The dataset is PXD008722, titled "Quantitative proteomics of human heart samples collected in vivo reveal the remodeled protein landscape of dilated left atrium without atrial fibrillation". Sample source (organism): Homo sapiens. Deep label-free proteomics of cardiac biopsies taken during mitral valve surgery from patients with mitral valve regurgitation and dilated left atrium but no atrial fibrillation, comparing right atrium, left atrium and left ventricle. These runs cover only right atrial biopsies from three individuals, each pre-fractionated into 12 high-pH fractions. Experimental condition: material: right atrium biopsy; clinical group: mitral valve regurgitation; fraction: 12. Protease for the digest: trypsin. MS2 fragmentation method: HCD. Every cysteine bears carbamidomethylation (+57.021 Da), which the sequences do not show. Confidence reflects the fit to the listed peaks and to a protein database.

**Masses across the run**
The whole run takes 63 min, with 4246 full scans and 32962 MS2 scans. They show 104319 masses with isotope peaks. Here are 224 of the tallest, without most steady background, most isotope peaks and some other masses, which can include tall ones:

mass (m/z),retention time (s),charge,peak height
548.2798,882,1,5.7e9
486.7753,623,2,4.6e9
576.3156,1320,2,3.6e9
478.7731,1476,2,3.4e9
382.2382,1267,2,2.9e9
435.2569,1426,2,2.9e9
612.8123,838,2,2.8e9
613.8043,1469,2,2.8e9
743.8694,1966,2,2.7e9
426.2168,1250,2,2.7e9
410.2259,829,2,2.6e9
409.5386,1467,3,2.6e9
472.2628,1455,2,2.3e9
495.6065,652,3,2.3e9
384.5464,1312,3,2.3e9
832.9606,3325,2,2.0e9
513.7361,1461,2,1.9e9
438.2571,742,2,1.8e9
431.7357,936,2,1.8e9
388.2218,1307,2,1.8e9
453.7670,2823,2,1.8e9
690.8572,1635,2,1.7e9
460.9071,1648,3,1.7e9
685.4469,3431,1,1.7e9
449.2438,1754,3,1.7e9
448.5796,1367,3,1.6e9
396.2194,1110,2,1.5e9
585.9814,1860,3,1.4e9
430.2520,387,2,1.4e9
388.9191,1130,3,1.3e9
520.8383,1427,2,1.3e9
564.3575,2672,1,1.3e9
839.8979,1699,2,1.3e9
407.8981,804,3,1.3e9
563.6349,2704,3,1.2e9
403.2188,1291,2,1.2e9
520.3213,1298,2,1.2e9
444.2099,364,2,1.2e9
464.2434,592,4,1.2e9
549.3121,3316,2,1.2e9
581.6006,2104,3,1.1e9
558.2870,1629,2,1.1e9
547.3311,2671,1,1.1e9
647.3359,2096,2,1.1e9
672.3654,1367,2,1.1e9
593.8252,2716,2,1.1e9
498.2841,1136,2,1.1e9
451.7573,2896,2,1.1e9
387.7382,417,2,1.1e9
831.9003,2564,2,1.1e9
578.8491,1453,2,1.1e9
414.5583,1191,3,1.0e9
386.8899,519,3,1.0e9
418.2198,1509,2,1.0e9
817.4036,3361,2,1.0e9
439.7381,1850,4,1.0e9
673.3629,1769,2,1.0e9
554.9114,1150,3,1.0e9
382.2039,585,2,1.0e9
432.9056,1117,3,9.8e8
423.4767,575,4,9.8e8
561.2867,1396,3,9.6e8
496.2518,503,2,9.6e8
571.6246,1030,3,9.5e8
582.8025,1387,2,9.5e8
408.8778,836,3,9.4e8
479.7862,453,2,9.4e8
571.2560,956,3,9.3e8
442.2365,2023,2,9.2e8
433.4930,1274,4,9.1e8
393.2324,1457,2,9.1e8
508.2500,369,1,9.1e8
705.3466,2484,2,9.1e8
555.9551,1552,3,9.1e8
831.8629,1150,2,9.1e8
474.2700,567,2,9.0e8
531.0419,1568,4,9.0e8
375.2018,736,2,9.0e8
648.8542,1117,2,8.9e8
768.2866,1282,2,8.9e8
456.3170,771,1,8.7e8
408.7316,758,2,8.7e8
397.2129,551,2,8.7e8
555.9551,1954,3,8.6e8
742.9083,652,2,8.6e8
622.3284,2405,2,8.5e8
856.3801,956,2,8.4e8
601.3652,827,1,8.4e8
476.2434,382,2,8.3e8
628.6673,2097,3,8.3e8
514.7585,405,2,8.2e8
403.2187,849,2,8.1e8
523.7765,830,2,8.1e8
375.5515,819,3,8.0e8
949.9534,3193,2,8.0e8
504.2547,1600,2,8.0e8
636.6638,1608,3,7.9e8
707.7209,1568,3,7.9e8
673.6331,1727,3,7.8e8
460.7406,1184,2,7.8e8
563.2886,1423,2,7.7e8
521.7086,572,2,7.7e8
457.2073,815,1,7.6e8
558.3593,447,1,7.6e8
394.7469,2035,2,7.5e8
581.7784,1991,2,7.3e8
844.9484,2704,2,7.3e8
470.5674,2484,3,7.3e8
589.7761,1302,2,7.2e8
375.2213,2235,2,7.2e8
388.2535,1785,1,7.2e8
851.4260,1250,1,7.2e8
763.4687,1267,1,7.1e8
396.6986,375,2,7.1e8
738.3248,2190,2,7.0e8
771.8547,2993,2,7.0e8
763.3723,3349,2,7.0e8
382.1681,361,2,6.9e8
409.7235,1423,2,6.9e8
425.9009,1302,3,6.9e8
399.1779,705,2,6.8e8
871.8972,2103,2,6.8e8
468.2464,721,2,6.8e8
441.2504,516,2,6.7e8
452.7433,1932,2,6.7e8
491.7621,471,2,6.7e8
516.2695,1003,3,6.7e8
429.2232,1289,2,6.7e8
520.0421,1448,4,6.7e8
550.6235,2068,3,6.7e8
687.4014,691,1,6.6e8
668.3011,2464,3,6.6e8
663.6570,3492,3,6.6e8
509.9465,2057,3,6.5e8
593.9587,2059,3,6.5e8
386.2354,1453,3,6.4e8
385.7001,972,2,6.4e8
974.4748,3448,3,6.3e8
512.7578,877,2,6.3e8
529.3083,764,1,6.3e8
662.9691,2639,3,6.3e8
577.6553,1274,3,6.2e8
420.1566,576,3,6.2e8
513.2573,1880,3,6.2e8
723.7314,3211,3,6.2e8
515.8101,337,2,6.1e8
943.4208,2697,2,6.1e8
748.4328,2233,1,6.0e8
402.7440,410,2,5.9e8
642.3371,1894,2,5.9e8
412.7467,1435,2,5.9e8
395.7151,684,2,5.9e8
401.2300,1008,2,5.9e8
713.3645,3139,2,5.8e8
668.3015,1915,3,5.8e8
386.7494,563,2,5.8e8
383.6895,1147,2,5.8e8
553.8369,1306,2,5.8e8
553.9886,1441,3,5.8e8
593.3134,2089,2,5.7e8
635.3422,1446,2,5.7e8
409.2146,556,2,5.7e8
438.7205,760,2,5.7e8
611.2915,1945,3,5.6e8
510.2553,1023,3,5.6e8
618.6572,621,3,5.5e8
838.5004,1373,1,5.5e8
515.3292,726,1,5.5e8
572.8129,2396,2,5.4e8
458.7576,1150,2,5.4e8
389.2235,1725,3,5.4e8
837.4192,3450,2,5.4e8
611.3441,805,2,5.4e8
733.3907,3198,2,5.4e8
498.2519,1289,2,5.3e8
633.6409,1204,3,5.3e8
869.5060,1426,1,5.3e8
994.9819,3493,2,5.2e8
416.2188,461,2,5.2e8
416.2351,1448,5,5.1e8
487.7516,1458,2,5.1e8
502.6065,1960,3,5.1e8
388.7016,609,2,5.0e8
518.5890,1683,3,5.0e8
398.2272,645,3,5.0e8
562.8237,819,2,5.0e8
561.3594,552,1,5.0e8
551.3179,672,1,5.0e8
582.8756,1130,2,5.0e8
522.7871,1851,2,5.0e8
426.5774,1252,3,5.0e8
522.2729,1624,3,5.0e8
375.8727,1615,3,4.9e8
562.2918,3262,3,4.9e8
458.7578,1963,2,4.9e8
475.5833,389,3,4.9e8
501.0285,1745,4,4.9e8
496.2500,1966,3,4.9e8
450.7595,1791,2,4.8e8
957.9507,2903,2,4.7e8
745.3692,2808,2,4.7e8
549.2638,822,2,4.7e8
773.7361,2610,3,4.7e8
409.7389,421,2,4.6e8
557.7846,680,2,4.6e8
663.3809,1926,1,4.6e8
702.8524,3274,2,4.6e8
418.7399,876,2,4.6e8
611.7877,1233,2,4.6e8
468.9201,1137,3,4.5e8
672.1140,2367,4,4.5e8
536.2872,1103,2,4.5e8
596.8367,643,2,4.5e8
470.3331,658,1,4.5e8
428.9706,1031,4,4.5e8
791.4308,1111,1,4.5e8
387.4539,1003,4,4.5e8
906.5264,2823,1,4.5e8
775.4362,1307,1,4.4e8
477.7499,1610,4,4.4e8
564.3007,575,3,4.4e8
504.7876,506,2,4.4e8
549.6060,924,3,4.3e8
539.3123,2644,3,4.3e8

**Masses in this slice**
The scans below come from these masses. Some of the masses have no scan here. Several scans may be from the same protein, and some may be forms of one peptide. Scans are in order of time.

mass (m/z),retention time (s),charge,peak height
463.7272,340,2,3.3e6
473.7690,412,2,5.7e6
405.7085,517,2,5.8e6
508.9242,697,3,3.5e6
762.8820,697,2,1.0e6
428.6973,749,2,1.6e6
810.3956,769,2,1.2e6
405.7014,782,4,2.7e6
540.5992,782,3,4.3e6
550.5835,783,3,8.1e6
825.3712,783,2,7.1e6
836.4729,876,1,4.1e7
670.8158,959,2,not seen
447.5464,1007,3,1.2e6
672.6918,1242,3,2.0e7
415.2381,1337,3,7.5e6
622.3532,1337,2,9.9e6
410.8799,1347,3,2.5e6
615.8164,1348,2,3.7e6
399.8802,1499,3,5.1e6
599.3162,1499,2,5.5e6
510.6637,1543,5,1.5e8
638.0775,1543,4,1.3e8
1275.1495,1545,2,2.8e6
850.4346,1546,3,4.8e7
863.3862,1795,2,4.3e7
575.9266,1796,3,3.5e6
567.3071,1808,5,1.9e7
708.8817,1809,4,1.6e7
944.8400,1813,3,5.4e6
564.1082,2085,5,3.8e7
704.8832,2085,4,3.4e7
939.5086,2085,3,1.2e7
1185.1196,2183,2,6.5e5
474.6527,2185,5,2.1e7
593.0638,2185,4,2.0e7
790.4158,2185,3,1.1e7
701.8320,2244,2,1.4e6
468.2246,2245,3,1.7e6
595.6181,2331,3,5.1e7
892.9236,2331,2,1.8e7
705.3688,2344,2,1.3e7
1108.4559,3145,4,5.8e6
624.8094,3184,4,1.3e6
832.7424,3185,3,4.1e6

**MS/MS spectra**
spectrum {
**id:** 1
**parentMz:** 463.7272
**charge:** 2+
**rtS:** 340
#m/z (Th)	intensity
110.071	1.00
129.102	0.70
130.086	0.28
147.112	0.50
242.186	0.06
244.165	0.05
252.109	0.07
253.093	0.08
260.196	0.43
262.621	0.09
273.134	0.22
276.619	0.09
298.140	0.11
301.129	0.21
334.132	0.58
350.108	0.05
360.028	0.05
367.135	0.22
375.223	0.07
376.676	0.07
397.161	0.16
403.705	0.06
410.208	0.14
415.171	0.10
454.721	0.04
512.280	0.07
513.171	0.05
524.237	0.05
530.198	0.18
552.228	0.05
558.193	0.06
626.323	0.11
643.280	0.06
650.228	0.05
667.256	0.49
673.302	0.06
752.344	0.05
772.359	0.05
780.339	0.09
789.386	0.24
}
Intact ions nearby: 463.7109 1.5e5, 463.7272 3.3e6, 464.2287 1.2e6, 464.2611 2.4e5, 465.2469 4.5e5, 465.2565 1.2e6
Interpretation: HYNHDLK
P(correct): 0.99
Annotated peaks: 110.07 imm(H) | 129.10 y1-H2O | 130.09 y1-NH3 | 147.11 y1 | 242.19 y2-H2O | 252.11 int NH | 253.09 int HD | 260.20 y2 | 273.13 a2 | 276.62 b4(2+) | 301.13 b2 | 334.13 b5(2+) | 367.14 int NHD | 375.22 y3 | 397.16 b3-H2O | 415.17 b3 | 454.72 precursor-H2O(2+) | 512.28 y4 | 524.24 a4 | 530.20 int YNHD | 552.23 b4 | 626.32 y5 | 650.23 b5-NH3 | 667.26 b5 | 752.34 a6 | 772.36 y6-NH3 | 780.34 b6 | 789.39 y6

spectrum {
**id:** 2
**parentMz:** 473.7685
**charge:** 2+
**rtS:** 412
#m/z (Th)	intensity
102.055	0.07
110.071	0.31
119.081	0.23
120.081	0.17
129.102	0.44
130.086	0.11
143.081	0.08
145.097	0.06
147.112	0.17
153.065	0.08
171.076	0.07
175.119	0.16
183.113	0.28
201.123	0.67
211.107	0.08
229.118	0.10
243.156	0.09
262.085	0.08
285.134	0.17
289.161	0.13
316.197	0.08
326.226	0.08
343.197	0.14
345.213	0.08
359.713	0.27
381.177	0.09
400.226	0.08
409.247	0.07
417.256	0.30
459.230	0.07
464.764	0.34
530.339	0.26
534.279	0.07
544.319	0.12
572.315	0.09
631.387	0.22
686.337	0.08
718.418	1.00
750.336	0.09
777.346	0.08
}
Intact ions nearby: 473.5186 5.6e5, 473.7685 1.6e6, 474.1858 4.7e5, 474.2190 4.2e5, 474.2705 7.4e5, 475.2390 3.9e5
Interpretation: EVSTLKNR
P(correct): 0.99
Annotated peaks: 102.06 a1 | 175.12 y1 | 201.12 a2 | 211.11 b2-H2O | 229.12 b2 | 289.16 y2 | 316.20 y5(2+) | 359.71 y6(2+) | 400.23 y3-NH3 | 409.25 y7(2+) | 417.26 y3 | 464.76 precursor-H2O(2+) | 530.34 y4 | 631.39 y5 | 718.42 y6

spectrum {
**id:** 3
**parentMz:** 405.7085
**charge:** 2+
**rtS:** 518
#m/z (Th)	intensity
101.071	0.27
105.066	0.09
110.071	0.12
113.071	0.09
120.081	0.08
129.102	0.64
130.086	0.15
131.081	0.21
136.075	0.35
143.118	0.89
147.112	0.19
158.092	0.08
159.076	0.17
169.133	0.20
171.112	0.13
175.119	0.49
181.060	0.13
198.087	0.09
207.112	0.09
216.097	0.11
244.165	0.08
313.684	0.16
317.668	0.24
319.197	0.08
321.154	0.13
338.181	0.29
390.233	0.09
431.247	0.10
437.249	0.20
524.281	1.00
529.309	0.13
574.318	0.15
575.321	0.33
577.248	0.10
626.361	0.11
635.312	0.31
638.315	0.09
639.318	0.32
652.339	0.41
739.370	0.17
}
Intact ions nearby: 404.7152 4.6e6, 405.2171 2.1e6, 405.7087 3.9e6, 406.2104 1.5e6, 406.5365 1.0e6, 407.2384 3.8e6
Interpretation: unassigned

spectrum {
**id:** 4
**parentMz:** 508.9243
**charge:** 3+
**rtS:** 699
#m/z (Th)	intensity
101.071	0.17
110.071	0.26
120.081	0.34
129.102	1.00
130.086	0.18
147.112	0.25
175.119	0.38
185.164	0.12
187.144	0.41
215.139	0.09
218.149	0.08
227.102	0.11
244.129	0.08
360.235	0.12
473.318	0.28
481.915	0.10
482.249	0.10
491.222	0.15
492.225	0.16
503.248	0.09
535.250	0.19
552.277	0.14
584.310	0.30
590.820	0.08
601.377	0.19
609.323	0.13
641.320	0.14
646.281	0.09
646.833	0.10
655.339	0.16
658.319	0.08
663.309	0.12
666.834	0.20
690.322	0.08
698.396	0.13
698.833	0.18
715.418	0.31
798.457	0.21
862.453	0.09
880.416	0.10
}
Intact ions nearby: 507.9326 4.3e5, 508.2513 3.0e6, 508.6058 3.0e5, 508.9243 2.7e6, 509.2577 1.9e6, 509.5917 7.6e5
Interpretation: KDSGFQM(+15.99)NQLRGK
P(correct): 0.99
Annotated peaks: 101.07 imm(Q) | 120.08 imm(F) | 129.10 y1-H2O | 130.09 y1-NH3 | 147.11 y1 | 227.10 b2-NH3 | 244.13 b2 | 360.24 y3 | 473.32 y4 | 503.25 precursor-NH3(3+) | 535.25 b5 | 601.38 y5 | 609.32 y11-CH4SO(2+) | 641.32 y11(2+) | 646.28 b6-NH3 | 663.31 b6 | 666.83 y12-CH4SO(2+) | 690.32 y12-NH3(2+) | 698.40 y6-NH3 | 698.83 y12(2+) | 715.42 y6 | 798.46 y7-CH4SO | 862.45 y7

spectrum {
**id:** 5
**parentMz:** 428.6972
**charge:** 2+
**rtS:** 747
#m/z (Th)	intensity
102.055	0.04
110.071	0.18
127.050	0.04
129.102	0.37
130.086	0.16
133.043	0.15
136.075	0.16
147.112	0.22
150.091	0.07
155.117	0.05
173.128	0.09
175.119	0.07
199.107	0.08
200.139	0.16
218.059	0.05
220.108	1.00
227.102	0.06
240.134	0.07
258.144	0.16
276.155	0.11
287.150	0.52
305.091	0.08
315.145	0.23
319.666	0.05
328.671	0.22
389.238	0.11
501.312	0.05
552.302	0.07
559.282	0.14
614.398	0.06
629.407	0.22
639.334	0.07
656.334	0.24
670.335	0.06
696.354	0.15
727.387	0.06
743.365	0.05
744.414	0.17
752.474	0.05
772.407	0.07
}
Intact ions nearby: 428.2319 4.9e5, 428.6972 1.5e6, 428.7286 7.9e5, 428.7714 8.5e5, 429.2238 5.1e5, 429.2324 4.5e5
Interpretation: CGSYLEK
P(correct): 0.99
Annotated peaks: 102.06 imm(E) | 129.10 y1-H2O | 130.09 y1-NH3 | 133.04 a1 | 136.08 imm(Y) | 147.11 y1 | 218.06 b2 | 258.14 y2-H2O | 276.16 y2 | 305.09 b3 | 389.24 y3 | 552.30 y4 | 639.33 y5 | 696.35 y6

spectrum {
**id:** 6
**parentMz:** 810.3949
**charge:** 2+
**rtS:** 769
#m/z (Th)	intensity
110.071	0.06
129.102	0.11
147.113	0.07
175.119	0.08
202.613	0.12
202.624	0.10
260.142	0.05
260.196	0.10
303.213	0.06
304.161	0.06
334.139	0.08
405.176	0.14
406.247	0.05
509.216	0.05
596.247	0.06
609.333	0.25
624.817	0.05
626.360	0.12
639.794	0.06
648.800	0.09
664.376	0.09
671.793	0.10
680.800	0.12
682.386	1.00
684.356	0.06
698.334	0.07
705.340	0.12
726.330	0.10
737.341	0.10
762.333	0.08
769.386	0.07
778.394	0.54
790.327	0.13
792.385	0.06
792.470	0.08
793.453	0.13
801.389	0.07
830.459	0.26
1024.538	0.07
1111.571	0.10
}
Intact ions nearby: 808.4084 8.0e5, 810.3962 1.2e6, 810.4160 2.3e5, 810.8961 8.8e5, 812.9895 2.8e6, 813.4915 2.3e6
Interpretation: (-17.03)-QLM(+15.99)HSGHPSEKEIK
P(correct): 0.99
Annotated peaks: 110.07 imm(H) | 129.10 y1-H2O | 147.11 y1 | 260.20 y2 | 509.22 b4 | 596.25 b5 | 624.82 y11(2+) | 671.79 b12-H2O(2+) | 680.80 b12(2+) | 684.36 int PSEKEI | 698.33 y12(2+) | 726.33 b7-CH4SO | 737.34 b13(2+) | 762.33 a7 | 778.39 precursor-CH4SO(2+) | 790.33 b7 | 801.39 precursor-H2O(2+) | 830.46 y7 | 1024.54 y9 | 1111.57 y10

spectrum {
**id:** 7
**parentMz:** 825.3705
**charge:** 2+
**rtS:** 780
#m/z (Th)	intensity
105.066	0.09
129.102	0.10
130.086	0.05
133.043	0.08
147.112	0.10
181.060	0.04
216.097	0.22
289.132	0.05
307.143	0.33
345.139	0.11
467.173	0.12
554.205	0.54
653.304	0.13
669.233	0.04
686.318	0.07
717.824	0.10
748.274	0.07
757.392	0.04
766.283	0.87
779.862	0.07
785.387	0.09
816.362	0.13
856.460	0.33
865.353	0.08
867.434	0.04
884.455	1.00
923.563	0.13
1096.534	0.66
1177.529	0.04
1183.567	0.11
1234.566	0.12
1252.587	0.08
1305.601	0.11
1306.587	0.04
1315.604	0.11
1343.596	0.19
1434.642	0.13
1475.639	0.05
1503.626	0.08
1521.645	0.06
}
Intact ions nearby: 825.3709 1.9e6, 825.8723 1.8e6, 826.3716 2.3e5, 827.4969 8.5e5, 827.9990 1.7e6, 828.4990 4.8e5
Interpretation: SQEAGGRVVPDSCCK
P(correct): 0.99
Annotated peaks: 129.10 y1-H2O | 130.09 y1-NH3 | 133.04 imm(C(cam)) | 147.11 y1 | 216.10 b2 | 289.13 y2-H2O | 307.14 y2 | 345.14 b3 | 467.17 y3 | 554.21 y4 | 653.30 y12(2+) | 669.23 y5 | 686.32 b7 | 717.82 y13(2+) | 748.27 y6-H2O | 757.39 a8 | 766.28 y6 | 785.39 b8 | 816.36 precursor-H2O(2+) | 856.46 a9 | 865.35 y7 | 867.43 b9-NH3 | 884.46 b9 | 1096.53 b11 | 1183.57 b12 | 1234.57 y11 | 1305.60 y12 | 1315.60 a13 | 1343.60 b13 | 1434.64 y13 | 1475.64 a14 | 1503.63 b14

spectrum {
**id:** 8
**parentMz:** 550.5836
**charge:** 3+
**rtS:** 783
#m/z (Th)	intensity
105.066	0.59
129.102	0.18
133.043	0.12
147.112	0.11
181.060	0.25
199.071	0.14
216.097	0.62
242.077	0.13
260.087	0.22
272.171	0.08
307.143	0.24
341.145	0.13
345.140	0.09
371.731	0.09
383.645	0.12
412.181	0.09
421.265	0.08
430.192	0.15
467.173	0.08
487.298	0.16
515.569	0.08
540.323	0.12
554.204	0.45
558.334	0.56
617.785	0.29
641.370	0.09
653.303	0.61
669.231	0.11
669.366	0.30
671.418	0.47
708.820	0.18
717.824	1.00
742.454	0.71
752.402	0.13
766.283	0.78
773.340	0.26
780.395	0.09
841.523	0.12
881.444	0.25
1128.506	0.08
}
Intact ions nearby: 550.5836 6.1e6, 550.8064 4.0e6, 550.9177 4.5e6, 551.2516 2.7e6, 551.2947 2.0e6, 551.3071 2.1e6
The same neutral mass as scan 7, at another charge and at about the same time. Shared peaks include that scan's y1, y2, y3, y4, y5, y6, y12(2+) and y13(2+).
Interpretation: SQEAGGRVVPDSCCK
P(correct): 0.99
Annotated peaks: 129.10 y1-H2O | 133.04 imm(C(cam)) | 147.11 y1 | 199.07 b2-NH3 | 216.10 b2 | 307.14 y2 | 345.14 b3 | 383.65 y6(2+) | 467.17 y3 | 554.20 y4 | 617.79 y11(2+) | 653.30 y12(2+) | 669.23 y5 | 708.82 y13-H2O(2+) | 717.82 y13(2+) | 766.28 y6 | 773.34 y14-NH3(2+)
Probable second peptide in the scan: DGSVAIASKPR [z=2] - 260.09 b3 | 272.17 y2 | 430.19 b5 | 487.30 y4 | 558.33 y5 | 671.42 y6 | 742.45 y7 | 841.52 y8

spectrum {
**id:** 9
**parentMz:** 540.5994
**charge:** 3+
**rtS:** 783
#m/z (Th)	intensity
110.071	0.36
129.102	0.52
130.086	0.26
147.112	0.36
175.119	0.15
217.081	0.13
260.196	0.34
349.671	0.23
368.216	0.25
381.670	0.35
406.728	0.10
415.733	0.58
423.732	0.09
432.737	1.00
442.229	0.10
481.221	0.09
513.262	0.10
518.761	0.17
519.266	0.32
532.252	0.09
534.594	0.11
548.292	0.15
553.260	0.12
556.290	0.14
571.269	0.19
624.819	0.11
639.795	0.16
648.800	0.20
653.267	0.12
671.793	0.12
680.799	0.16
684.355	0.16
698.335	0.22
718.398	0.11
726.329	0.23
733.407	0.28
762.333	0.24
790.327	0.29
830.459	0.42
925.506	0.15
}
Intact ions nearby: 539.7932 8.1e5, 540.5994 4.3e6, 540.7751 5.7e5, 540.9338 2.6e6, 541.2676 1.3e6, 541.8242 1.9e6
The same neutral mass as scan 6, at another charge and at about the same time. Shared peaks include scan 6's b7, b12(2+), y1, y2, y7, y11(2+) and y12(2+).
Interpretation: (-17.03)-QLM(+15.99)HSGHPSEKEIK
P(correct): 0.99
Annotated peaks: 110.07 imm(H) | 129.10 y1-H2O | 130.09 y1-NH3 | 147.11 y1 | 217.08 int SE | 260.20 y2 | 406.73 y7-H2O(2+) | 415.73 y7(2+) | 442.23 int PSEK | 519.27 precursor-CH4SO(3+) | 532.25 b5-CH4SO | 534.59 precursor-H2O(3+) | 556.29 y10(2+) | 571.27 int PSEKE | 624.82 y11(2+) | 653.27 b6 | 671.79 b12-H2O(2+) | 680.80 b12(2+) | 684.36 int PSEKEI | 698.34 y12(2+) | 726.33 b7-CH4SO | 733.41 y6 | 762.33 a7 | 790.33 b7 | 830.46 y7

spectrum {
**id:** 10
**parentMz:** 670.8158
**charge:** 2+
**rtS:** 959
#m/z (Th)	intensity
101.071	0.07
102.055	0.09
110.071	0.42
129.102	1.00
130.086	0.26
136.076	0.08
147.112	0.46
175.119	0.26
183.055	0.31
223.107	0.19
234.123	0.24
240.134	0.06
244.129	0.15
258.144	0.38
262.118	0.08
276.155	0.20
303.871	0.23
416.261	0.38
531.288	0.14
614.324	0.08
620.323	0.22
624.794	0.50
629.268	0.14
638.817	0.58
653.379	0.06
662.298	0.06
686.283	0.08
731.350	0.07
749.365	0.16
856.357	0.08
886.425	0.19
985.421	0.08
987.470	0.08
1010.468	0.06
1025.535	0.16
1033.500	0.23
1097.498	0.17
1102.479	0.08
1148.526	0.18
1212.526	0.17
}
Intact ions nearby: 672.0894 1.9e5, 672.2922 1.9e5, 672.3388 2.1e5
Interpretation: KDSGFQM(+15.99)N(+0.98)QLR
P(correct): 0.95
Annotated peaks: 101.07 imm(Q) | 175.12 y1 | 244.13 b2 | 416.26 y3 | 531.29 y4 | 614.32 y5-CH4SO | 638.82 precursor-CH4SO(2+) | 662.30 precursor-NH3(2+) | 1010.47 y8 | 1033.50 y9-CH4SO | 1097.50 y9 | 1148.53 y10-CH4SO | 1212.53 y10

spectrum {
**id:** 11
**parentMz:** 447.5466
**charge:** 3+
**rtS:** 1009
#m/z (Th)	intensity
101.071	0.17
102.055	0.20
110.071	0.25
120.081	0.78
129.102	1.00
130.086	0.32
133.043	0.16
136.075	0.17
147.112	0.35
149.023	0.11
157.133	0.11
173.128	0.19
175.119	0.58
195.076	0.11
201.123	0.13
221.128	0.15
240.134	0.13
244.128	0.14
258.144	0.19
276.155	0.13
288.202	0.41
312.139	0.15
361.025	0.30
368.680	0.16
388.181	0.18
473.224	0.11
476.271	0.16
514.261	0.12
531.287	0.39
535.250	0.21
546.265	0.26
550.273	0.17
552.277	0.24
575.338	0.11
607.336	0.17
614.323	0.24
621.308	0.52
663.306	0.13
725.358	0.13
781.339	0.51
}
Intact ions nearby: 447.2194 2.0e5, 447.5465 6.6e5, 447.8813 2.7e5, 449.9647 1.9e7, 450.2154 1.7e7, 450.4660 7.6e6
Same neutral mass as scan 10, in a different charge state. A modification may sit on another residue here, which would move the fragments between the two sites. The peaks in common include scan 10's b2, y1 and y4.
Interpretation: KDSGFQM(+15.99)NQ(+0.98)LR
P(correct): 0.80
Other candidates: KDSGFQM(+15.99)N(+0.98)QLR 0.20
Annotated peaks (top candidate): 101.07 imm(Q) | 120.08 imm(F) | 175.12 y1 | 244.13 b2 | 288.20 y2 | 388.18 b4 | 514.26 y4-NH3 | 531.29 y4 | 535.25 b5 | 614.32 y5-CH4SO | 663.31 b6

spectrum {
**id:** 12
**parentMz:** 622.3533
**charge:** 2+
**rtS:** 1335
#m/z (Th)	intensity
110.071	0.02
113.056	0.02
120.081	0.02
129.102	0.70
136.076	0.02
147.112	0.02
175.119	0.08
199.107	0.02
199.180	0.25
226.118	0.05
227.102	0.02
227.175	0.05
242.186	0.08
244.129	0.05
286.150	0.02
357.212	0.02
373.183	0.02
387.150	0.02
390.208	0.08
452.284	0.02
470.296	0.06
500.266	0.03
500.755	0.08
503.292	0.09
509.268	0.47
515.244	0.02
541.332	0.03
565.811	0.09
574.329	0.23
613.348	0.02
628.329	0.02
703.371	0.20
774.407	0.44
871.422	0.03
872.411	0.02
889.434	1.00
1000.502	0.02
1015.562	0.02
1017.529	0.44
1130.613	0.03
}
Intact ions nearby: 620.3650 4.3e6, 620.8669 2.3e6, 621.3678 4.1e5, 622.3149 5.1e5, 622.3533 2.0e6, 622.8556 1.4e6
Interpretation: LLKDAEALSQR
P(correct): 0.99
Annotated peaks: 175.12 y1 | 199.18 a2 | 227.18 b2 | 242.19 int LK | 244.13 int KD | 286.15 y2-NH3 | 357.21 int LKD | 373.18 y3-NH3 | 387.15 int DAEA | 390.21 y3 | 452.28 b4-H2O | 470.30 b4 | 500.27 y9-H2O(2+) | 500.76 y9-NH3(2+) | 503.29 y4 | 509.27 y9(2+) | 541.33 b5 | 565.81 y10(2+) | 574.33 y5 | 613.35 precursor-H2O(2+) | 703.37 y6 | 774.41 y7 | 871.42 y8-H2O | 872.41 y8-NH3 | 889.43 y8 | 1000.50 y9-NH3 | 1017.53 y9 | 1130.61 y10

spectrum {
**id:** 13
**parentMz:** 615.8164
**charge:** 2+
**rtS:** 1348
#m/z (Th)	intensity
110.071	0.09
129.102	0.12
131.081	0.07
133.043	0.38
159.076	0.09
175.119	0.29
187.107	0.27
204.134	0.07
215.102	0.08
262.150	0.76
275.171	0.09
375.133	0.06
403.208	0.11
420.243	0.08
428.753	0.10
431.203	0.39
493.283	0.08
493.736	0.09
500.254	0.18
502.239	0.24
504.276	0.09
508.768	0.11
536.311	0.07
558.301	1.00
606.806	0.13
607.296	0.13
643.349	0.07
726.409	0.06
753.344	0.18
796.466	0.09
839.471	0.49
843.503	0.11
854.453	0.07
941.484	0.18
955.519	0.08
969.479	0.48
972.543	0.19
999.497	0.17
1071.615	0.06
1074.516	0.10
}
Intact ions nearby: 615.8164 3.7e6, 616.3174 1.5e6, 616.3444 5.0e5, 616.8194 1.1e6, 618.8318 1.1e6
Interpretation: DVCPVRLESR
P(correct): 0.99
Annotated peaks: 133.04 imm(C(cam)) | 175.12 y1 | 187.11 a2 | 215.10 b2 | 262.15 y2 | 375.13 b3 | 420.24 y7-NH3(2+) | 428.75 y7(2+) | 500.25 y8-NH3(2+) | 504.28 y4 | 508.77 y8(2+) | 558.30 y9(2+) | 606.81 precursor-H2O(2+) | 607.30 precursor-NH3(2+) | 643.35 y5-NH3 | 839.47 y7-NH3 | 941.48 a8 | 969.48 b8 | 999.50 y8-NH3

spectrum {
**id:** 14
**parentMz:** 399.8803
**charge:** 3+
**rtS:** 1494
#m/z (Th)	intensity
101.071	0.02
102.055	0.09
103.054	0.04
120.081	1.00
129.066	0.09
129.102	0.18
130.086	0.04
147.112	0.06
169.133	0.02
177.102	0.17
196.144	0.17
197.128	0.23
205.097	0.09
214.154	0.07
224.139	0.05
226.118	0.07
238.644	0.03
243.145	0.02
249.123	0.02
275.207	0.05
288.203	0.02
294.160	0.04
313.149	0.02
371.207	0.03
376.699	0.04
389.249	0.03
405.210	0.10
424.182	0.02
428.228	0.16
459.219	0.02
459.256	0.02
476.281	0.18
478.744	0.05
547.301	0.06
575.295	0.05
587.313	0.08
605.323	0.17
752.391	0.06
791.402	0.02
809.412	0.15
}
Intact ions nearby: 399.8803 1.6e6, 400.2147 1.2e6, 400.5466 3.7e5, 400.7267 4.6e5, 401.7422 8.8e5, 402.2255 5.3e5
Interpretation: QIFGFESNKK
P(correct): 0.99
Annotated peaks: 101.07 a1 | 102.06 imm(E) | 120.08 imm(F) | 129.10 y1-H2O | 130.09 y1-NH3 | 147.11 y1 | 177.10 int FG-CO | 205.10 int FG | 214.15 a2 | 224.14 b2-H2O | 238.64 y4(2+) | 243.15 int NK | 275.21 y2 | 294.16 y5-H2O(2+) | 371.21 b3-H2O | 376.70 y6(2+) | 389.25 y3 | 405.21 y7(2+) | 428.23 b4-H2O | 459.22 int ESNK | 459.26 y4-NH3 | 476.28 y4 | 478.74 y8(2+) | 575.30 b5-H2O | 587.31 y5-H2O | 605.32 y5 | 752.39 y6 | 791.40 y7-H2O | 809.41 y7

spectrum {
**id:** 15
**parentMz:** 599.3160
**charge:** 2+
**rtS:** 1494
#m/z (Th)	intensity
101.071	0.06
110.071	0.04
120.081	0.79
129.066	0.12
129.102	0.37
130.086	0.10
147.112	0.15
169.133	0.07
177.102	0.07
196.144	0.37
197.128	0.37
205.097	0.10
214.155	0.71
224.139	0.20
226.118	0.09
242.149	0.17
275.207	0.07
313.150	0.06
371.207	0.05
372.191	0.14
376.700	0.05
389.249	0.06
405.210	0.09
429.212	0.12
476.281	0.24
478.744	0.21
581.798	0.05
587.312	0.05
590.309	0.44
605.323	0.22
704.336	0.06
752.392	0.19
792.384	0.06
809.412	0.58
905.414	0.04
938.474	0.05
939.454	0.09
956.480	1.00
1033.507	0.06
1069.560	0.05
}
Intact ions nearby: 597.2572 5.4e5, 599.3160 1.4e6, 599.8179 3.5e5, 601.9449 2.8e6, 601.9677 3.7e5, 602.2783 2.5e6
The same neutral mass as scan 14, in a different charge state and at about the same time. Shared peaks include scan 14's y3, y4, y5, y6, y6(2+), y7, y7(2+) and y8(2+).
Interpretation: QIFGFESNKK
P(correct): 0.99
Annotated peaks: 101.07 a1 | 120.08 imm(F) | 129.10 y1-H2O | 130.09 y1-NH3 | 147.11 y1 | 177.10 int FG-CO | 205.10 int FG | 214.16 a2 | 224.14 b2-H2O | 242.15 b2 | 275.21 y2 | 371.21 b3-H2O | 372.19 b3-NH3 | 376.70 y6(2+) | 389.25 y3 | 405.21 y7(2+) | 429.21 b4-NH3 | 476.28 y4 | 478.74 y8(2+) | 587.31 y5-H2O | 590.31 precursor-H2O(2+) | 605.32 y5 | 704.34 b6-H2O | 752.39 y6 | 792.38 y7-NH3 | 809.41 y7 | 905.41 b8-H2O | 938.47 y8-H2O | 939.45 y8-NH3 | 956.48 y8 | 1033.51 b9-H2O | 1069.56 y9

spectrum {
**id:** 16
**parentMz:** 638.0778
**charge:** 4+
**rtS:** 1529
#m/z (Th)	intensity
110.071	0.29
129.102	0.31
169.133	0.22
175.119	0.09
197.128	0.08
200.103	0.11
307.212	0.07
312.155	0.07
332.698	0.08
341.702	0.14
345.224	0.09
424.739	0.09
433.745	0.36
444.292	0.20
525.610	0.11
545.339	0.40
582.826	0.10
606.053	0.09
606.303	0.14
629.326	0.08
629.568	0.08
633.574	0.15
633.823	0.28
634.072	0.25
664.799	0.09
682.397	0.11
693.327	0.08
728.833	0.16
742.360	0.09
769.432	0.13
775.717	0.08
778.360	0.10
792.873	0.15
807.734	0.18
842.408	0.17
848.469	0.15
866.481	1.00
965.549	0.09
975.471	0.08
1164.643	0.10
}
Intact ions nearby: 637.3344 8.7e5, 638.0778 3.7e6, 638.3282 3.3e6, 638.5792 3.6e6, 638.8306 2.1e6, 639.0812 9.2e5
Interpretation: KPVDEYKDCHLAQVPSHTVVAR
P(correct): 0.99
Annotated peaks: 110.07 imm(H) | 169.13 int PV-CO | 175.12 y1 | 197.13 int PV | 200.10 int AQ | 307.21 b3-H2O | 312.16 int PVD | 332.70 y6-H2O(2+) | 341.70 y6(2+) | 345.22 y3 | 424.74 y8-H2O(2+) | 433.75 y8(2+) | 444.29 y4 | 525.61 y14(3+) | 545.34 y5 | 582.83 y11(2+) | 606.05 y21(4+) | 606.30 y21(4+) M+1 | 633.57 precursor-H2O(4+) | 633.82 precursor-NH3(4+) | 634.07 precursor-NH3(4+) M+1 | 682.40 y6 | 693.33 b11(2+) | 742.36 y19(3+) | 769.43 y7 | 792.87 b13(2+) | 807.73 y21(3+) | 842.41 b14(2+) | 848.47 y8-H2O | 866.48 y8 | 965.55 y9 | 975.47 b8 | 1164.64 y11

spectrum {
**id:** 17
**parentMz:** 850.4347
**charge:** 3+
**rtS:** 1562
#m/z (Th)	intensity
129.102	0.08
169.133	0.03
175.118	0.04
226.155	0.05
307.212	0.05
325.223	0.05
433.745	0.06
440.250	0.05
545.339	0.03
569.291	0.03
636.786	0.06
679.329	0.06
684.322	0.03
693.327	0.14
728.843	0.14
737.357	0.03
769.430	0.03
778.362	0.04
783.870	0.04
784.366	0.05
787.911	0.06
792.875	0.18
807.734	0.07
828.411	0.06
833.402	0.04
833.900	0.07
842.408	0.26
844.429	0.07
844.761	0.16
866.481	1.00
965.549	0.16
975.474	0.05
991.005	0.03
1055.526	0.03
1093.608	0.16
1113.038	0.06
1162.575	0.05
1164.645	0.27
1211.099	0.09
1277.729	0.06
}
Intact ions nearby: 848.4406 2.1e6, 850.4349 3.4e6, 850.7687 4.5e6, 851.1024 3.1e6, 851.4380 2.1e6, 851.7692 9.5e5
Same neutral mass as scan 16, at another charge. Shared peaks include scan 16's y1, y5, y7, y8, y8(2+), y9, y11 and y21(3+).
Interpretation: KPVDEYKDCHLAQVPSHTVVAR
P(correct): 0.99
Annotated peaks: 175.12 y1 | 226.16 b2 | 307.21 b3-H2O | 325.22 b3 | 433.75 y8(2+) | 440.25 b4 | 545.34 y5 | 569.29 b5 | 636.79 b10(2+) | 684.32 b11-H2O(2+) | 693.33 b11(2+) | 728.84 b12(2+) | 769.43 y7 | 783.87 b13-H2O(2+) | 784.37 b13-NH3(2+) | 787.91 y14(2+) | 792.88 b13(2+) | 807.73 y21(3+) | 833.40 b14-H2O(2+) | 833.90 b14-NH3(2+) | 842.41 b14(2+) | 844.43 precursor-H2O(3+) | 844.76 precursor-NH3(3+) | 866.48 y8 | 965.55 y9 | 975.47 b8 | 991.01 y17(2+) | 1055.53 y18(2+) | 1093.61 y10 | 1113.04 y19(2+) | 1162.58 y20(2+) | 1164.65 y11 | 1211.10 y21(2+) | 1277.73 y12

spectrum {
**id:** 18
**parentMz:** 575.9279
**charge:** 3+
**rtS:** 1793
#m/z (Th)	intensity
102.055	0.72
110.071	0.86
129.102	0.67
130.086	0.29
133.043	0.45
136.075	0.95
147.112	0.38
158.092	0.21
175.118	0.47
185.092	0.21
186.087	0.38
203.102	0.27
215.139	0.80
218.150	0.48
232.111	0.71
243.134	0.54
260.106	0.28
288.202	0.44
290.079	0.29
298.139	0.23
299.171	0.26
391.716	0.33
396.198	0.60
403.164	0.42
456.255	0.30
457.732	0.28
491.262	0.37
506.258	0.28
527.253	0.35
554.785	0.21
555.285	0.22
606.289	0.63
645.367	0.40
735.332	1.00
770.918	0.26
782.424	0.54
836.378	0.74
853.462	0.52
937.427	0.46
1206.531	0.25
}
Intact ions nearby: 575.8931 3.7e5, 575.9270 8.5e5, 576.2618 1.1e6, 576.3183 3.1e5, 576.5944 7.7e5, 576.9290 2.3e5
Interpretation: IECVSAETTEDCIAK
P(correct): 0.99
Annotated peaks: 102.06 imm(E) | 129.10 y1-H2O | 130.09 y1-NH3 | 133.04 imm(C(cam)) | 147.11 y1 | 215.14 a2 | 218.15 y2 | 243.13 b2 | 403.16 b3 | 491.26 y4 | 606.29 y5 | 735.33 y6 | 836.38 y7 | 937.43 y8 | 1206.53 y11-H2O

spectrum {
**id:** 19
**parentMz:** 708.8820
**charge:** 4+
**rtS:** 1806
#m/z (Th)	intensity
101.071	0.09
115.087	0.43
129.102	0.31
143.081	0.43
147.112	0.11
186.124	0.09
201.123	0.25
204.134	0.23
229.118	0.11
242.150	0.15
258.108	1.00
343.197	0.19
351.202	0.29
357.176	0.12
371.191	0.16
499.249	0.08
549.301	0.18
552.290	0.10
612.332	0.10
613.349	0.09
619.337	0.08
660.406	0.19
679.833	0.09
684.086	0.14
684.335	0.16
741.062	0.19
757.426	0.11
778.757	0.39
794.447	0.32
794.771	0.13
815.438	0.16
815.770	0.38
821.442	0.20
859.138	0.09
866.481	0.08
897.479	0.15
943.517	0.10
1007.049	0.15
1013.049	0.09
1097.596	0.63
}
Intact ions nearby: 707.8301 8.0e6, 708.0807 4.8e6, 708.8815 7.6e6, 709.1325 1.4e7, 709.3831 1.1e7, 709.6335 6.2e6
Interpretation: AADLQLEM(+15.99)TQKPHKKPGPGEPLVFGK
P(correct): 0.99
Annotated peaks: 101.07 imm(Q) | 115.09 a2 | 129.10 y1-H2O | 143.08 b2 | 147.11 y1 | 186.12 y2-H2O | 201.12 int DL-CO | 204.13 y2 | 229.12 int DL | 242.15 int LQ | 258.11 b3 | 343.20 a4 | 351.20 y3 | 357.18 int DLQ | 371.19 b4 | 499.25 b5 | 549.30 y11(2+) | 612.33 b6 | 613.35 y12(2+) | 660.41 y6 | 741.06 y20(3+) | 778.76 y21(3+) | 794.45 y15(2+) | 821.44 y22(3+) | 859.14 y23(3+) | 897.48 y24(3+) | 943.52 y9 | 1097.60 y11

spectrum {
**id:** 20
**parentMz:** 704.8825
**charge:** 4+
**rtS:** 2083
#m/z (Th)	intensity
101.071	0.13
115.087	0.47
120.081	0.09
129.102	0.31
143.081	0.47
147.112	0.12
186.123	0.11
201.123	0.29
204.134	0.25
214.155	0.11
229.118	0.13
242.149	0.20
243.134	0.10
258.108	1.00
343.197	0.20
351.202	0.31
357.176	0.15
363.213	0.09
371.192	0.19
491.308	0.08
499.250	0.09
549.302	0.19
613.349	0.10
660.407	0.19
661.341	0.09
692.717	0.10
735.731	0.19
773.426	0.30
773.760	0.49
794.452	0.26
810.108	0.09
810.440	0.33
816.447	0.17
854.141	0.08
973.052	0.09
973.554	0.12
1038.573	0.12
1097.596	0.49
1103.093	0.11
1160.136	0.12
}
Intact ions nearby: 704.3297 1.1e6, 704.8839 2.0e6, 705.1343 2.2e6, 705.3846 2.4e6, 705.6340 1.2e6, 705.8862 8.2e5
Against scan 19, this peptide measures about 16.00 Da lighter. The peaks in common include that scan's y1, y2, y3, y6, y11, y11(2+), y12(2+) and y15(2+). Moved by the same mass, divided by the ion's charge: scan 19's y20(3+) to 735.73, y21(3+) to 773.43.
Interpretation: AADLQLEMTQKPHKKPGPGEPLVFGK
P(correct): 0.99
Annotated peaks: 101.07 imm(Q) | 115.09 a2 | 120.08 imm(F) | 129.10 y1-H2O | 143.08 b2 | 147.11 y1 | 186.12 y2-H2O | 201.12 int DL-CO | 204.13 y2 | 214.16 int LQ-CO | 229.12 int DL | 242.15 int LQ | 243.13 int LE | 258.11 b3 | 343.20 a4 | 351.20 y3 | 357.18 int DLQ | 363.21 int KPH | 371.19 b4 | 491.31 int KPHK | 499.25 b5 | 549.30 y11(2+) | 613.35 y12(2+) | 660.41 y6 | 692.72 y19(3+) | 735.73 y20(3+) | 773.43 y21(3+) | 773.76 y21(3+) M+1 | 794.45 y15(2+) | 973.05 y18(2+) | 973.55 y18(2+) M+1 | 1038.57 y19(2+) | 1097.60 y11 | 1103.09 y20(2+)

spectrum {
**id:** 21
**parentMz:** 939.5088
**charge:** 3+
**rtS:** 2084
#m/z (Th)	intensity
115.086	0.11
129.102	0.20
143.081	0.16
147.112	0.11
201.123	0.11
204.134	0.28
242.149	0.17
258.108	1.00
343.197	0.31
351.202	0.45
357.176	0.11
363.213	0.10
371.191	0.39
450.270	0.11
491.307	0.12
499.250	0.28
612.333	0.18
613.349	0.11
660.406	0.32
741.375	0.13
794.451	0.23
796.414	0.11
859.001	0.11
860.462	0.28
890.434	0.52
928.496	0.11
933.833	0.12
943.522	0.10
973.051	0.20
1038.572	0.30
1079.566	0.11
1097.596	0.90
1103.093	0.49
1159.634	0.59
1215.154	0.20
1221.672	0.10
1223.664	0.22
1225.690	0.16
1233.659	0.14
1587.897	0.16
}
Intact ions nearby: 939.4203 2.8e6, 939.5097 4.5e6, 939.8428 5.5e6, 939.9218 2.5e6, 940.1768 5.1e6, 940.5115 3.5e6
Same neutral mass as scan 20, in a different charge state and at about the same time. Recurring here: that scan's y3, y6, y11, y12(2+), y15(2+), y18(2+), y19(2+) and y20(2+).
Interpretation: AADLQLEMTQKPHKKPGPGEPLVFGK
P(correct): 0.99
Annotated peaks: 115.09 a2 | 129.10 y1-H2O | 143.08 b2 | 147.11 y1 | 204.13 y2 | 242.15 int LQ | 258.11 b3 | 343.20 a4 | 351.20 y3 | 357.18 int DLQ | 363.21 int KPH | 371.19 b4 | 450.27 y4 | 491.31 int KPHK | 499.25 b5 | 612.33 b6 | 613.35 y12(2+) | 660.41 y6 | 741.38 b7 | 794.45 y15(2+) | 796.41 b14(2+) | 860.46 b15(2+) | 928.50 b17-H2O(2+) | 933.83 precursor-NH3(3+) | 943.52 y9 | 973.05 y18(2+) | 1038.57 y19(2+) | 1097.60 y11 | 1103.09 y20(2+) | 1159.63 y21(2+) | 1215.15 y22-NH3(2+) | 1223.66 y22(2+) | 1225.69 y12 | 1233.66 b23(2+) | 1587.90 y15

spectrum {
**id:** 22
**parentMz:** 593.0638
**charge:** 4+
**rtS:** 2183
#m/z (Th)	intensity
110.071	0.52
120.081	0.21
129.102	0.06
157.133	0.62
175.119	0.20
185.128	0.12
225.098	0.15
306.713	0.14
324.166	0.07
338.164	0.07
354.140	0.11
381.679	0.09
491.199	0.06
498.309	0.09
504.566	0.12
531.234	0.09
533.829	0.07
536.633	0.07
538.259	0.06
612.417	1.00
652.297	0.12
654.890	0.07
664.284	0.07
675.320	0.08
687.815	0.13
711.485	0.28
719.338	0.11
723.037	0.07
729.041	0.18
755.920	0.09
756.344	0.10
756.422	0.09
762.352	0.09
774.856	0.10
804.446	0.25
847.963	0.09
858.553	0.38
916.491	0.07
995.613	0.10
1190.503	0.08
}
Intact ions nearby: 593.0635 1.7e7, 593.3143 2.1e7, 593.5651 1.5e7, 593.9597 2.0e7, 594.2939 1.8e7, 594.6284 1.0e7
Interpretation: AISHEHSPSDLEAHFVPLVKR
P(correct): 0.99
Annotated peaks: 110.07 imm(H) | 120.08 imm(F) | 157.13 a2 | 175.12 y1 | 185.13 b2 | 225.10 int SH | 306.71 y5(2+) | 338.16 b6(2+) | 354.14 int SHE | 381.68 b7(2+) | 491.20 int SHEH | 498.31 y8(2+) | 504.57 b14(3+) | 531.23 b10(2+) | 533.83 y9(2+) | 536.63 y14(3+) | 538.26 b5 | 612.42 y5 | 652.30 b12(2+) | 654.89 y11(2+) | 675.32 b6 | 687.82 b13(2+) | 711.49 y6 | 729.04 y19(3+) | 755.92 y13(2+) | 756.34 b14(2+) | 756.42 y13(2+) M+1 | 762.35 b7 | 804.45 y14(2+) | 847.96 y15(2+) | 858.55 y7 | 916.49 y16(2+) | 995.61 y8

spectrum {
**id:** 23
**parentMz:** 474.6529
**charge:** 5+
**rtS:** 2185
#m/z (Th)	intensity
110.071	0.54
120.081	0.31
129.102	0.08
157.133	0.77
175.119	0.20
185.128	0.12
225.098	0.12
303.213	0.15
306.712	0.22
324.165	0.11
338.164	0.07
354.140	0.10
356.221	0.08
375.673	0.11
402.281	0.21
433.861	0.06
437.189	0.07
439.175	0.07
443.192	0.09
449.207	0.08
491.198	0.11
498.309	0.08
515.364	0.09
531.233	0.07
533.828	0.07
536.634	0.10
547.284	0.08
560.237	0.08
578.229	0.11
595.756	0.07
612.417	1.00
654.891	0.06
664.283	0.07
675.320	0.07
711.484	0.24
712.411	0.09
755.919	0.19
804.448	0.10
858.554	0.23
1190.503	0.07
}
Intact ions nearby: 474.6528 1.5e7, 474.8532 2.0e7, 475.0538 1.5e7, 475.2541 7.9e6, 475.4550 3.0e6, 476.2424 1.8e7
The same neutral mass as scan 22, at another charge and at about the same time. Recurring here: that scan's y6, y7, y8(2+), y9(2+), y11(2+), y13(2+), y14(2+) and y14(3+).
Interpretation: AISHEHSPSDLEAHFVPLVKR
P(correct): 0.99
Annotated peaks: 110.07 imm(H) | 120.08 imm(F) | 157.13 a2 | 175.12 y1 | 185.13 b2 | 225.10 int SH | 303.21 y2 | 306.71 y5(2+) | 338.16 b6(2+) | 354.14 int SHE | 356.22 y9(3+) | 402.28 y3 | 491.20 int SHEH | 498.31 y8(2+) | 515.36 y4 | 531.23 b10(2+) | 533.83 y9(2+) | 536.63 y14(3+) | 612.42 y5 | 654.89 y11(2+) | 675.32 b6 | 711.48 y6 | 712.41 y12(2+) | 755.92 y13(2+) | 804.45 y14(2+) | 858.55 y7

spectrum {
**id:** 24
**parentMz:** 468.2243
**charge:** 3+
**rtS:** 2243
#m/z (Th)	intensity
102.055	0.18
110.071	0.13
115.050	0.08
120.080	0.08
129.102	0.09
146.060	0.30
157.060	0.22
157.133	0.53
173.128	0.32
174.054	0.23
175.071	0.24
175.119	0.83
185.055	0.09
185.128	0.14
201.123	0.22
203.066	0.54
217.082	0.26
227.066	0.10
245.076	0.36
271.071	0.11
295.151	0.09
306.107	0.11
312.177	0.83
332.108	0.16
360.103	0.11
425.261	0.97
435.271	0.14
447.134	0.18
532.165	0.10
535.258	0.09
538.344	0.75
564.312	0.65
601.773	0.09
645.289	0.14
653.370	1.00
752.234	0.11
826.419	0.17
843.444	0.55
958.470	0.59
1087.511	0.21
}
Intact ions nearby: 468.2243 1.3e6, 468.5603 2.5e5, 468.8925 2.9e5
Interpretation: ISDEDW(+3.99)DIIHR
P(correct): 0.90
Annotated peaks: 102.06 imm(E) | 110.07 imm(H) | 173.13 a2 | 175.07 int SD-CO | 175.12 y1 | 185.06 int SD-H2O | 201.12 b2 | 203.07 int SD | 217.08 int DE-CO | 227.07 int DE-H2O | 245.08 int DE | 295.15 y2-NH3 | 306.11 int DW(+3.99) | 312.18 y2 | 332.11 int SDE | 360.10 int DED | 425.26 y3 | 447.13 int SDED | 535.26 y8-H2O(2+) | 538.34 y4 | 601.77 y9(2+) | 645.29 y10(2+) | 653.37 y5 | 826.42 y6-NH3 | 843.44 y6 | 958.47 y7 | 1087.51 y8

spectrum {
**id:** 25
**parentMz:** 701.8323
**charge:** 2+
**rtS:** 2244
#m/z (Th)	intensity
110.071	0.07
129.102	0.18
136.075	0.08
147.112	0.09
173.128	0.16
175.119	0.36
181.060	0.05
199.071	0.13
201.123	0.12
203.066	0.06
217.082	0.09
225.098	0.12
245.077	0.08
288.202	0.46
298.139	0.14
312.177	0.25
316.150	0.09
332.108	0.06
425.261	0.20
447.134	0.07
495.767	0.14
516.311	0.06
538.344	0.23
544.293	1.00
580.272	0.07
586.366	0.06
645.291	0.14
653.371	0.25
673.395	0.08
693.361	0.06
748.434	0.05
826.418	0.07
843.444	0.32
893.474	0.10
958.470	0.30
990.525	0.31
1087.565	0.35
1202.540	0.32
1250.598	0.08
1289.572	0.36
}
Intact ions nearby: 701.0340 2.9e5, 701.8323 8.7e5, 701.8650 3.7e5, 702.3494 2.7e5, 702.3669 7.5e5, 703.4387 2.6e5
Same neutral mass as scan 24, at another charge and at about the same time. Recurring here: that scan's y1, y2, y3, y4, y5, y6, y7 and y10(2+).
Interpretation: ISDEDW(+3.99)DIIHR
P(correct): 0.90
Annotated peaks: 110.07 imm(H) | 173.13 a2 | 175.12 y1 | 201.12 b2 | 203.07 int SD | 217.08 int DE-CO | 245.08 int DE | 298.14 b3-H2O | 312.18 y2 | 316.15 b3 | 332.11 int SDE | 425.26 y3 | 447.13 int SDED | 538.34 y4 | 645.29 y10(2+) | 653.37 y5 | 826.42 y6-NH3 | 843.44 y6 | 958.47 y7 | 1202.54 y9 | 1289.57 y10

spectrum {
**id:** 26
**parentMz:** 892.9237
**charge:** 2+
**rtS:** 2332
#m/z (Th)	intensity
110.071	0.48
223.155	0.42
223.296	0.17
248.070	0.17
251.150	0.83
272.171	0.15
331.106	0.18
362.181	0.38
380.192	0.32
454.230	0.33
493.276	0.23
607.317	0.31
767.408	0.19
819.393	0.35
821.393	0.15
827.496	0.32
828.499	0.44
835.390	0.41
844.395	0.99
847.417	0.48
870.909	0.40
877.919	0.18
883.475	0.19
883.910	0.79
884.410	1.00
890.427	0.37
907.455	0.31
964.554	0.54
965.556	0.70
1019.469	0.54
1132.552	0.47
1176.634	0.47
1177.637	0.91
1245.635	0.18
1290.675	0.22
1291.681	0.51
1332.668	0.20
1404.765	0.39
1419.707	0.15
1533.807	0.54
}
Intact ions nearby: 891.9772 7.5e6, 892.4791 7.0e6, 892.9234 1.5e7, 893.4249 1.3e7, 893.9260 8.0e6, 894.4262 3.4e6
Interpretation: CSTSSLLEACTFRRP
P(correct): 0.90
Annotated peaks: 248.07 b2 | 272.17 y2 | 331.11 b3-H2O | 454.23 y7(2+) | 819.39 y6-NH3 | 835.39 b14(2+) | 883.91 precursor-H2O(2+) | 884.41 precursor-NH3(2+) | 890.43 y7-NH3 | 907.46 y7 | 1019.47 y8-NH3 | 1132.55 y9-NH3 | 1245.64 y10-NH3 | 1332.67 y11-NH3 | 1419.71 y12-NH3
Probable second peptide in the scan: HLEINPDHPIVETLR [z=2] - 251.15 b2 | 380.19 b3 | 493.28 b4 | 607.32 b5 | 827.50 y7 | 964.55 y8 | 1176.63 y10 | 1290.68 y11

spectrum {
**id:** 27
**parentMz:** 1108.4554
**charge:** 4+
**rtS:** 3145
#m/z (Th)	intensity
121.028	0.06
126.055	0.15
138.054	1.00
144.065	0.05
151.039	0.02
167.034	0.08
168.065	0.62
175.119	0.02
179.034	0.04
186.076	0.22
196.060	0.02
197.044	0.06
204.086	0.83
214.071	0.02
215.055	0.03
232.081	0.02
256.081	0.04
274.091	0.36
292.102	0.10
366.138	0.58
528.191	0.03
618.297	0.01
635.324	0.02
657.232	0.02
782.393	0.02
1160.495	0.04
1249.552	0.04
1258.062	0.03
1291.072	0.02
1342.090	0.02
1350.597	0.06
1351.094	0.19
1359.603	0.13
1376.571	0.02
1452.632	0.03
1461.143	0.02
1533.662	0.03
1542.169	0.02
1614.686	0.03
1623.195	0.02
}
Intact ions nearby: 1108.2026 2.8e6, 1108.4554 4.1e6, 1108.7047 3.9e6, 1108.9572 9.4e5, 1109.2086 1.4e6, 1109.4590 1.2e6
Interpretation: no reliable match

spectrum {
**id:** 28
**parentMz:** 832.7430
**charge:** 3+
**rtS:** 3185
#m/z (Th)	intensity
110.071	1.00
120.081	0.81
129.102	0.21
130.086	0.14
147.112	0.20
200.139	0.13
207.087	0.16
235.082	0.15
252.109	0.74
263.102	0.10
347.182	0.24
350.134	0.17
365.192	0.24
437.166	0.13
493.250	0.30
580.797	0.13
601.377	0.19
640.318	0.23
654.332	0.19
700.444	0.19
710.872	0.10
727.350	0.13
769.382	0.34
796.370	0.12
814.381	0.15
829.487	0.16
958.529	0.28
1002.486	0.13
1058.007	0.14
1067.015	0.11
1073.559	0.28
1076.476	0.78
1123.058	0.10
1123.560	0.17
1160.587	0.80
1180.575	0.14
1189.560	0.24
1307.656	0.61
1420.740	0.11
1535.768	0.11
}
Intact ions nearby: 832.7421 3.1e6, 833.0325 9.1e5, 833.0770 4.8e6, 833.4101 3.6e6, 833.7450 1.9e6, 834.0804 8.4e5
Interpretation: HNIQFSSFDIFSDEEVRQGLK
P(correct): 0.99
Annotated peaks: 110.07 imm(H) | 120.08 imm(F) | 129.10 y1-H2O | 130.09 y1-NH3 | 147.11 y1 | 235.08 b2-NH3 | 252.11 b2 | 263.10 int FD | 347.18 b3-H2O | 350.13 int SFD | 365.19 b3 | 437.17 int SSFD | 493.25 b4 | 580.80 y10(2+) | 601.38 y5 | 640.32 b5 | 654.33 y11(2+) | 700.44 y6 | 710.87 y12(2+) | 727.35 b6 | 796.37 b7-H2O | 814.38 b7 | 829.49 y7 | 958.53 y8 | 1002.49 y17(2+) | 1058.01 y18-NH3(2+) | 1073.56 y9 | 1076.48 b9 | 1123.06 y19(2+) | 1123.56 y19(2+) M+1 | 1160.59 y10 | 1189.56 b10 | 1307.66 y11 | 1420.74 y12 | 1535.77 y13

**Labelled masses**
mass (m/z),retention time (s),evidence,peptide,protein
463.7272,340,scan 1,HYNHDLK,FGL2
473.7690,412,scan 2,EVSTLKNR,MYH10
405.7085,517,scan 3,unknown,-
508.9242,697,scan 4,KDSGFQM(+15.99)NQLRGK,TF
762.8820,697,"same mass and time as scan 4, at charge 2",KDSGFQM(+15.99)NQLRGK,TF
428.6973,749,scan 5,CGSYLEK,DYSF
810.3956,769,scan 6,(-17.03)-QLM(+15.99)HSGHPSEKEIK,SPTBN1
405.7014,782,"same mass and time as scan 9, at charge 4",(-17.03)-QLM(+15.99)HSGHPSEKEIK,SPTBN1
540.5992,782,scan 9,(-17.03)-QLM(+15.99)HSGHPSEKEIK,SPTBN1
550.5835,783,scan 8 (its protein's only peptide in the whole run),SQEAGGRVVPDSCCK,CD151 (rests on one peptide)
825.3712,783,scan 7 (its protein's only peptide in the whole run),SQEAGGRVVPDSCCK,CD151 (rests on one peptide)
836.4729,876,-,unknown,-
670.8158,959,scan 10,KDSGFQM(+15.99)N(+0.98)QLR,TF
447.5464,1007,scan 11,KDSGFQM(+15.99)NQ(+0.98)LR (site uncertain),TF
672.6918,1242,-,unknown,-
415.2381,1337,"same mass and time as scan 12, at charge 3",LLKDAEALSQR,MYH10
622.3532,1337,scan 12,LLKDAEALSQR,MYH10
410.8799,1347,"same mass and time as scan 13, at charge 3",DVCPVRLESR,FGL2
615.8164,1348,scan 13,DVCPVRLESR,FGL2
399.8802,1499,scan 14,QIFGFESNKK,DYSF
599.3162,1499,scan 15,QIFGFESNKK,DYSF
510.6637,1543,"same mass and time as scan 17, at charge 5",KPVDEYKDCHLAQVPSHTVVAR,TF
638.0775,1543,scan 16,KPVDEYKDCHLAQVPSHTVVAR,TF
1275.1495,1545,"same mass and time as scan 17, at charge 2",KPVDEYKDCHLAQVPSHTVVAR,TF
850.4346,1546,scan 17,KPVDEYKDCHLAQVPSHTVVAR,TF
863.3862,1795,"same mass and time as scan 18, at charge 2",IECVSAETTEDCIAK,TF
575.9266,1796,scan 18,IECVSAETTEDCIAK,TF
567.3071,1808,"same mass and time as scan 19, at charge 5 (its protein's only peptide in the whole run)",AADLQLEM(+15.99)TQKPHKKPGPGEPLVFGK,BCAT2 (rests on one peptide)
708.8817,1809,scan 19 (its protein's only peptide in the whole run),AADLQLEM(+15.99)TQKPHKKPGPGEPLVFGK,BCAT2 (rests on one peptide)
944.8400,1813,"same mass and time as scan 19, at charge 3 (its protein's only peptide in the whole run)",AADLQLEM(+15.99)TQKPHKKPGPGEPLVFGK,BCAT2 (rests on one peptide)
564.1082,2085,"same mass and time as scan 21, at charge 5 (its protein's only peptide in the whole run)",AADLQLEMTQKPHKKPGPGEPLVFGK,BCAT2 (rests on one peptide)
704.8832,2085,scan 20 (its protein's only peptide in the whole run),AADLQLEMTQKPHKKPGPGEPLVFGK,BCAT2 (rests on one peptide)
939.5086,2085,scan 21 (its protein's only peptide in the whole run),AADLQLEMTQKPHKKPGPGEPLVFGK,BCAT2 (rests on one peptide)
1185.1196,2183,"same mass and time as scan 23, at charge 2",AISHEHSPSDLEAHFVPLVKR,PPP2R1A
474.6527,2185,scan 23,AISHEHSPSDLEAHFVPLVKR,PPP2R1A
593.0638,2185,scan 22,AISHEHSPSDLEAHFVPLVKR,PPP2R1A
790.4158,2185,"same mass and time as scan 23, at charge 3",AISHEHSPSDLEAHFVPLVKR,PPP2R1A
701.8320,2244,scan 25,ISDEDW(+3.99)DIIHR,HSD17B4
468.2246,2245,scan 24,ISDEDW(+3.99)DIIHR,HSD17B4
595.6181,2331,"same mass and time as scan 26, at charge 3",CSTSSLLEACTFRRP,TF
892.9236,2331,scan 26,CSTSSLLEACTFRRP,TF
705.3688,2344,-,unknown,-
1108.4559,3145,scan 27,unknown,-
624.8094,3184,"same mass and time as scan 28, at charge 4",HNIQFSSFDIFSDEEVRQGLK,GLRX3
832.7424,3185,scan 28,HNIQFSSFDIFSDEEVRQGLK,GLRX3

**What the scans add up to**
- Scans 1 and 13: 2 peptides of Fibroleukin (FGL2, Q14314). These scans cover residues 37-46 and 348-354 of its 439 residues.
- Scans 2 and 12: 2 peptides of Myosin-10 (MYH10, P35580). These scans cover residues 1397-1407 and 1920-1927 of its 1976 residues.
- Scans 4, 10, 11, 16, 17, 18 and 26: 5 peptides of Serotransferrin (TF, P02787). These scans cover residues 122-134, 252-273, 385-399 and 684-698 of its 698 residues.
- Scans 5, 14 and 15: 2 peptides of Dysferlin (DYSF, O75923). These scans cover residues 404-413 and 1491-1497 of its 2080 residues.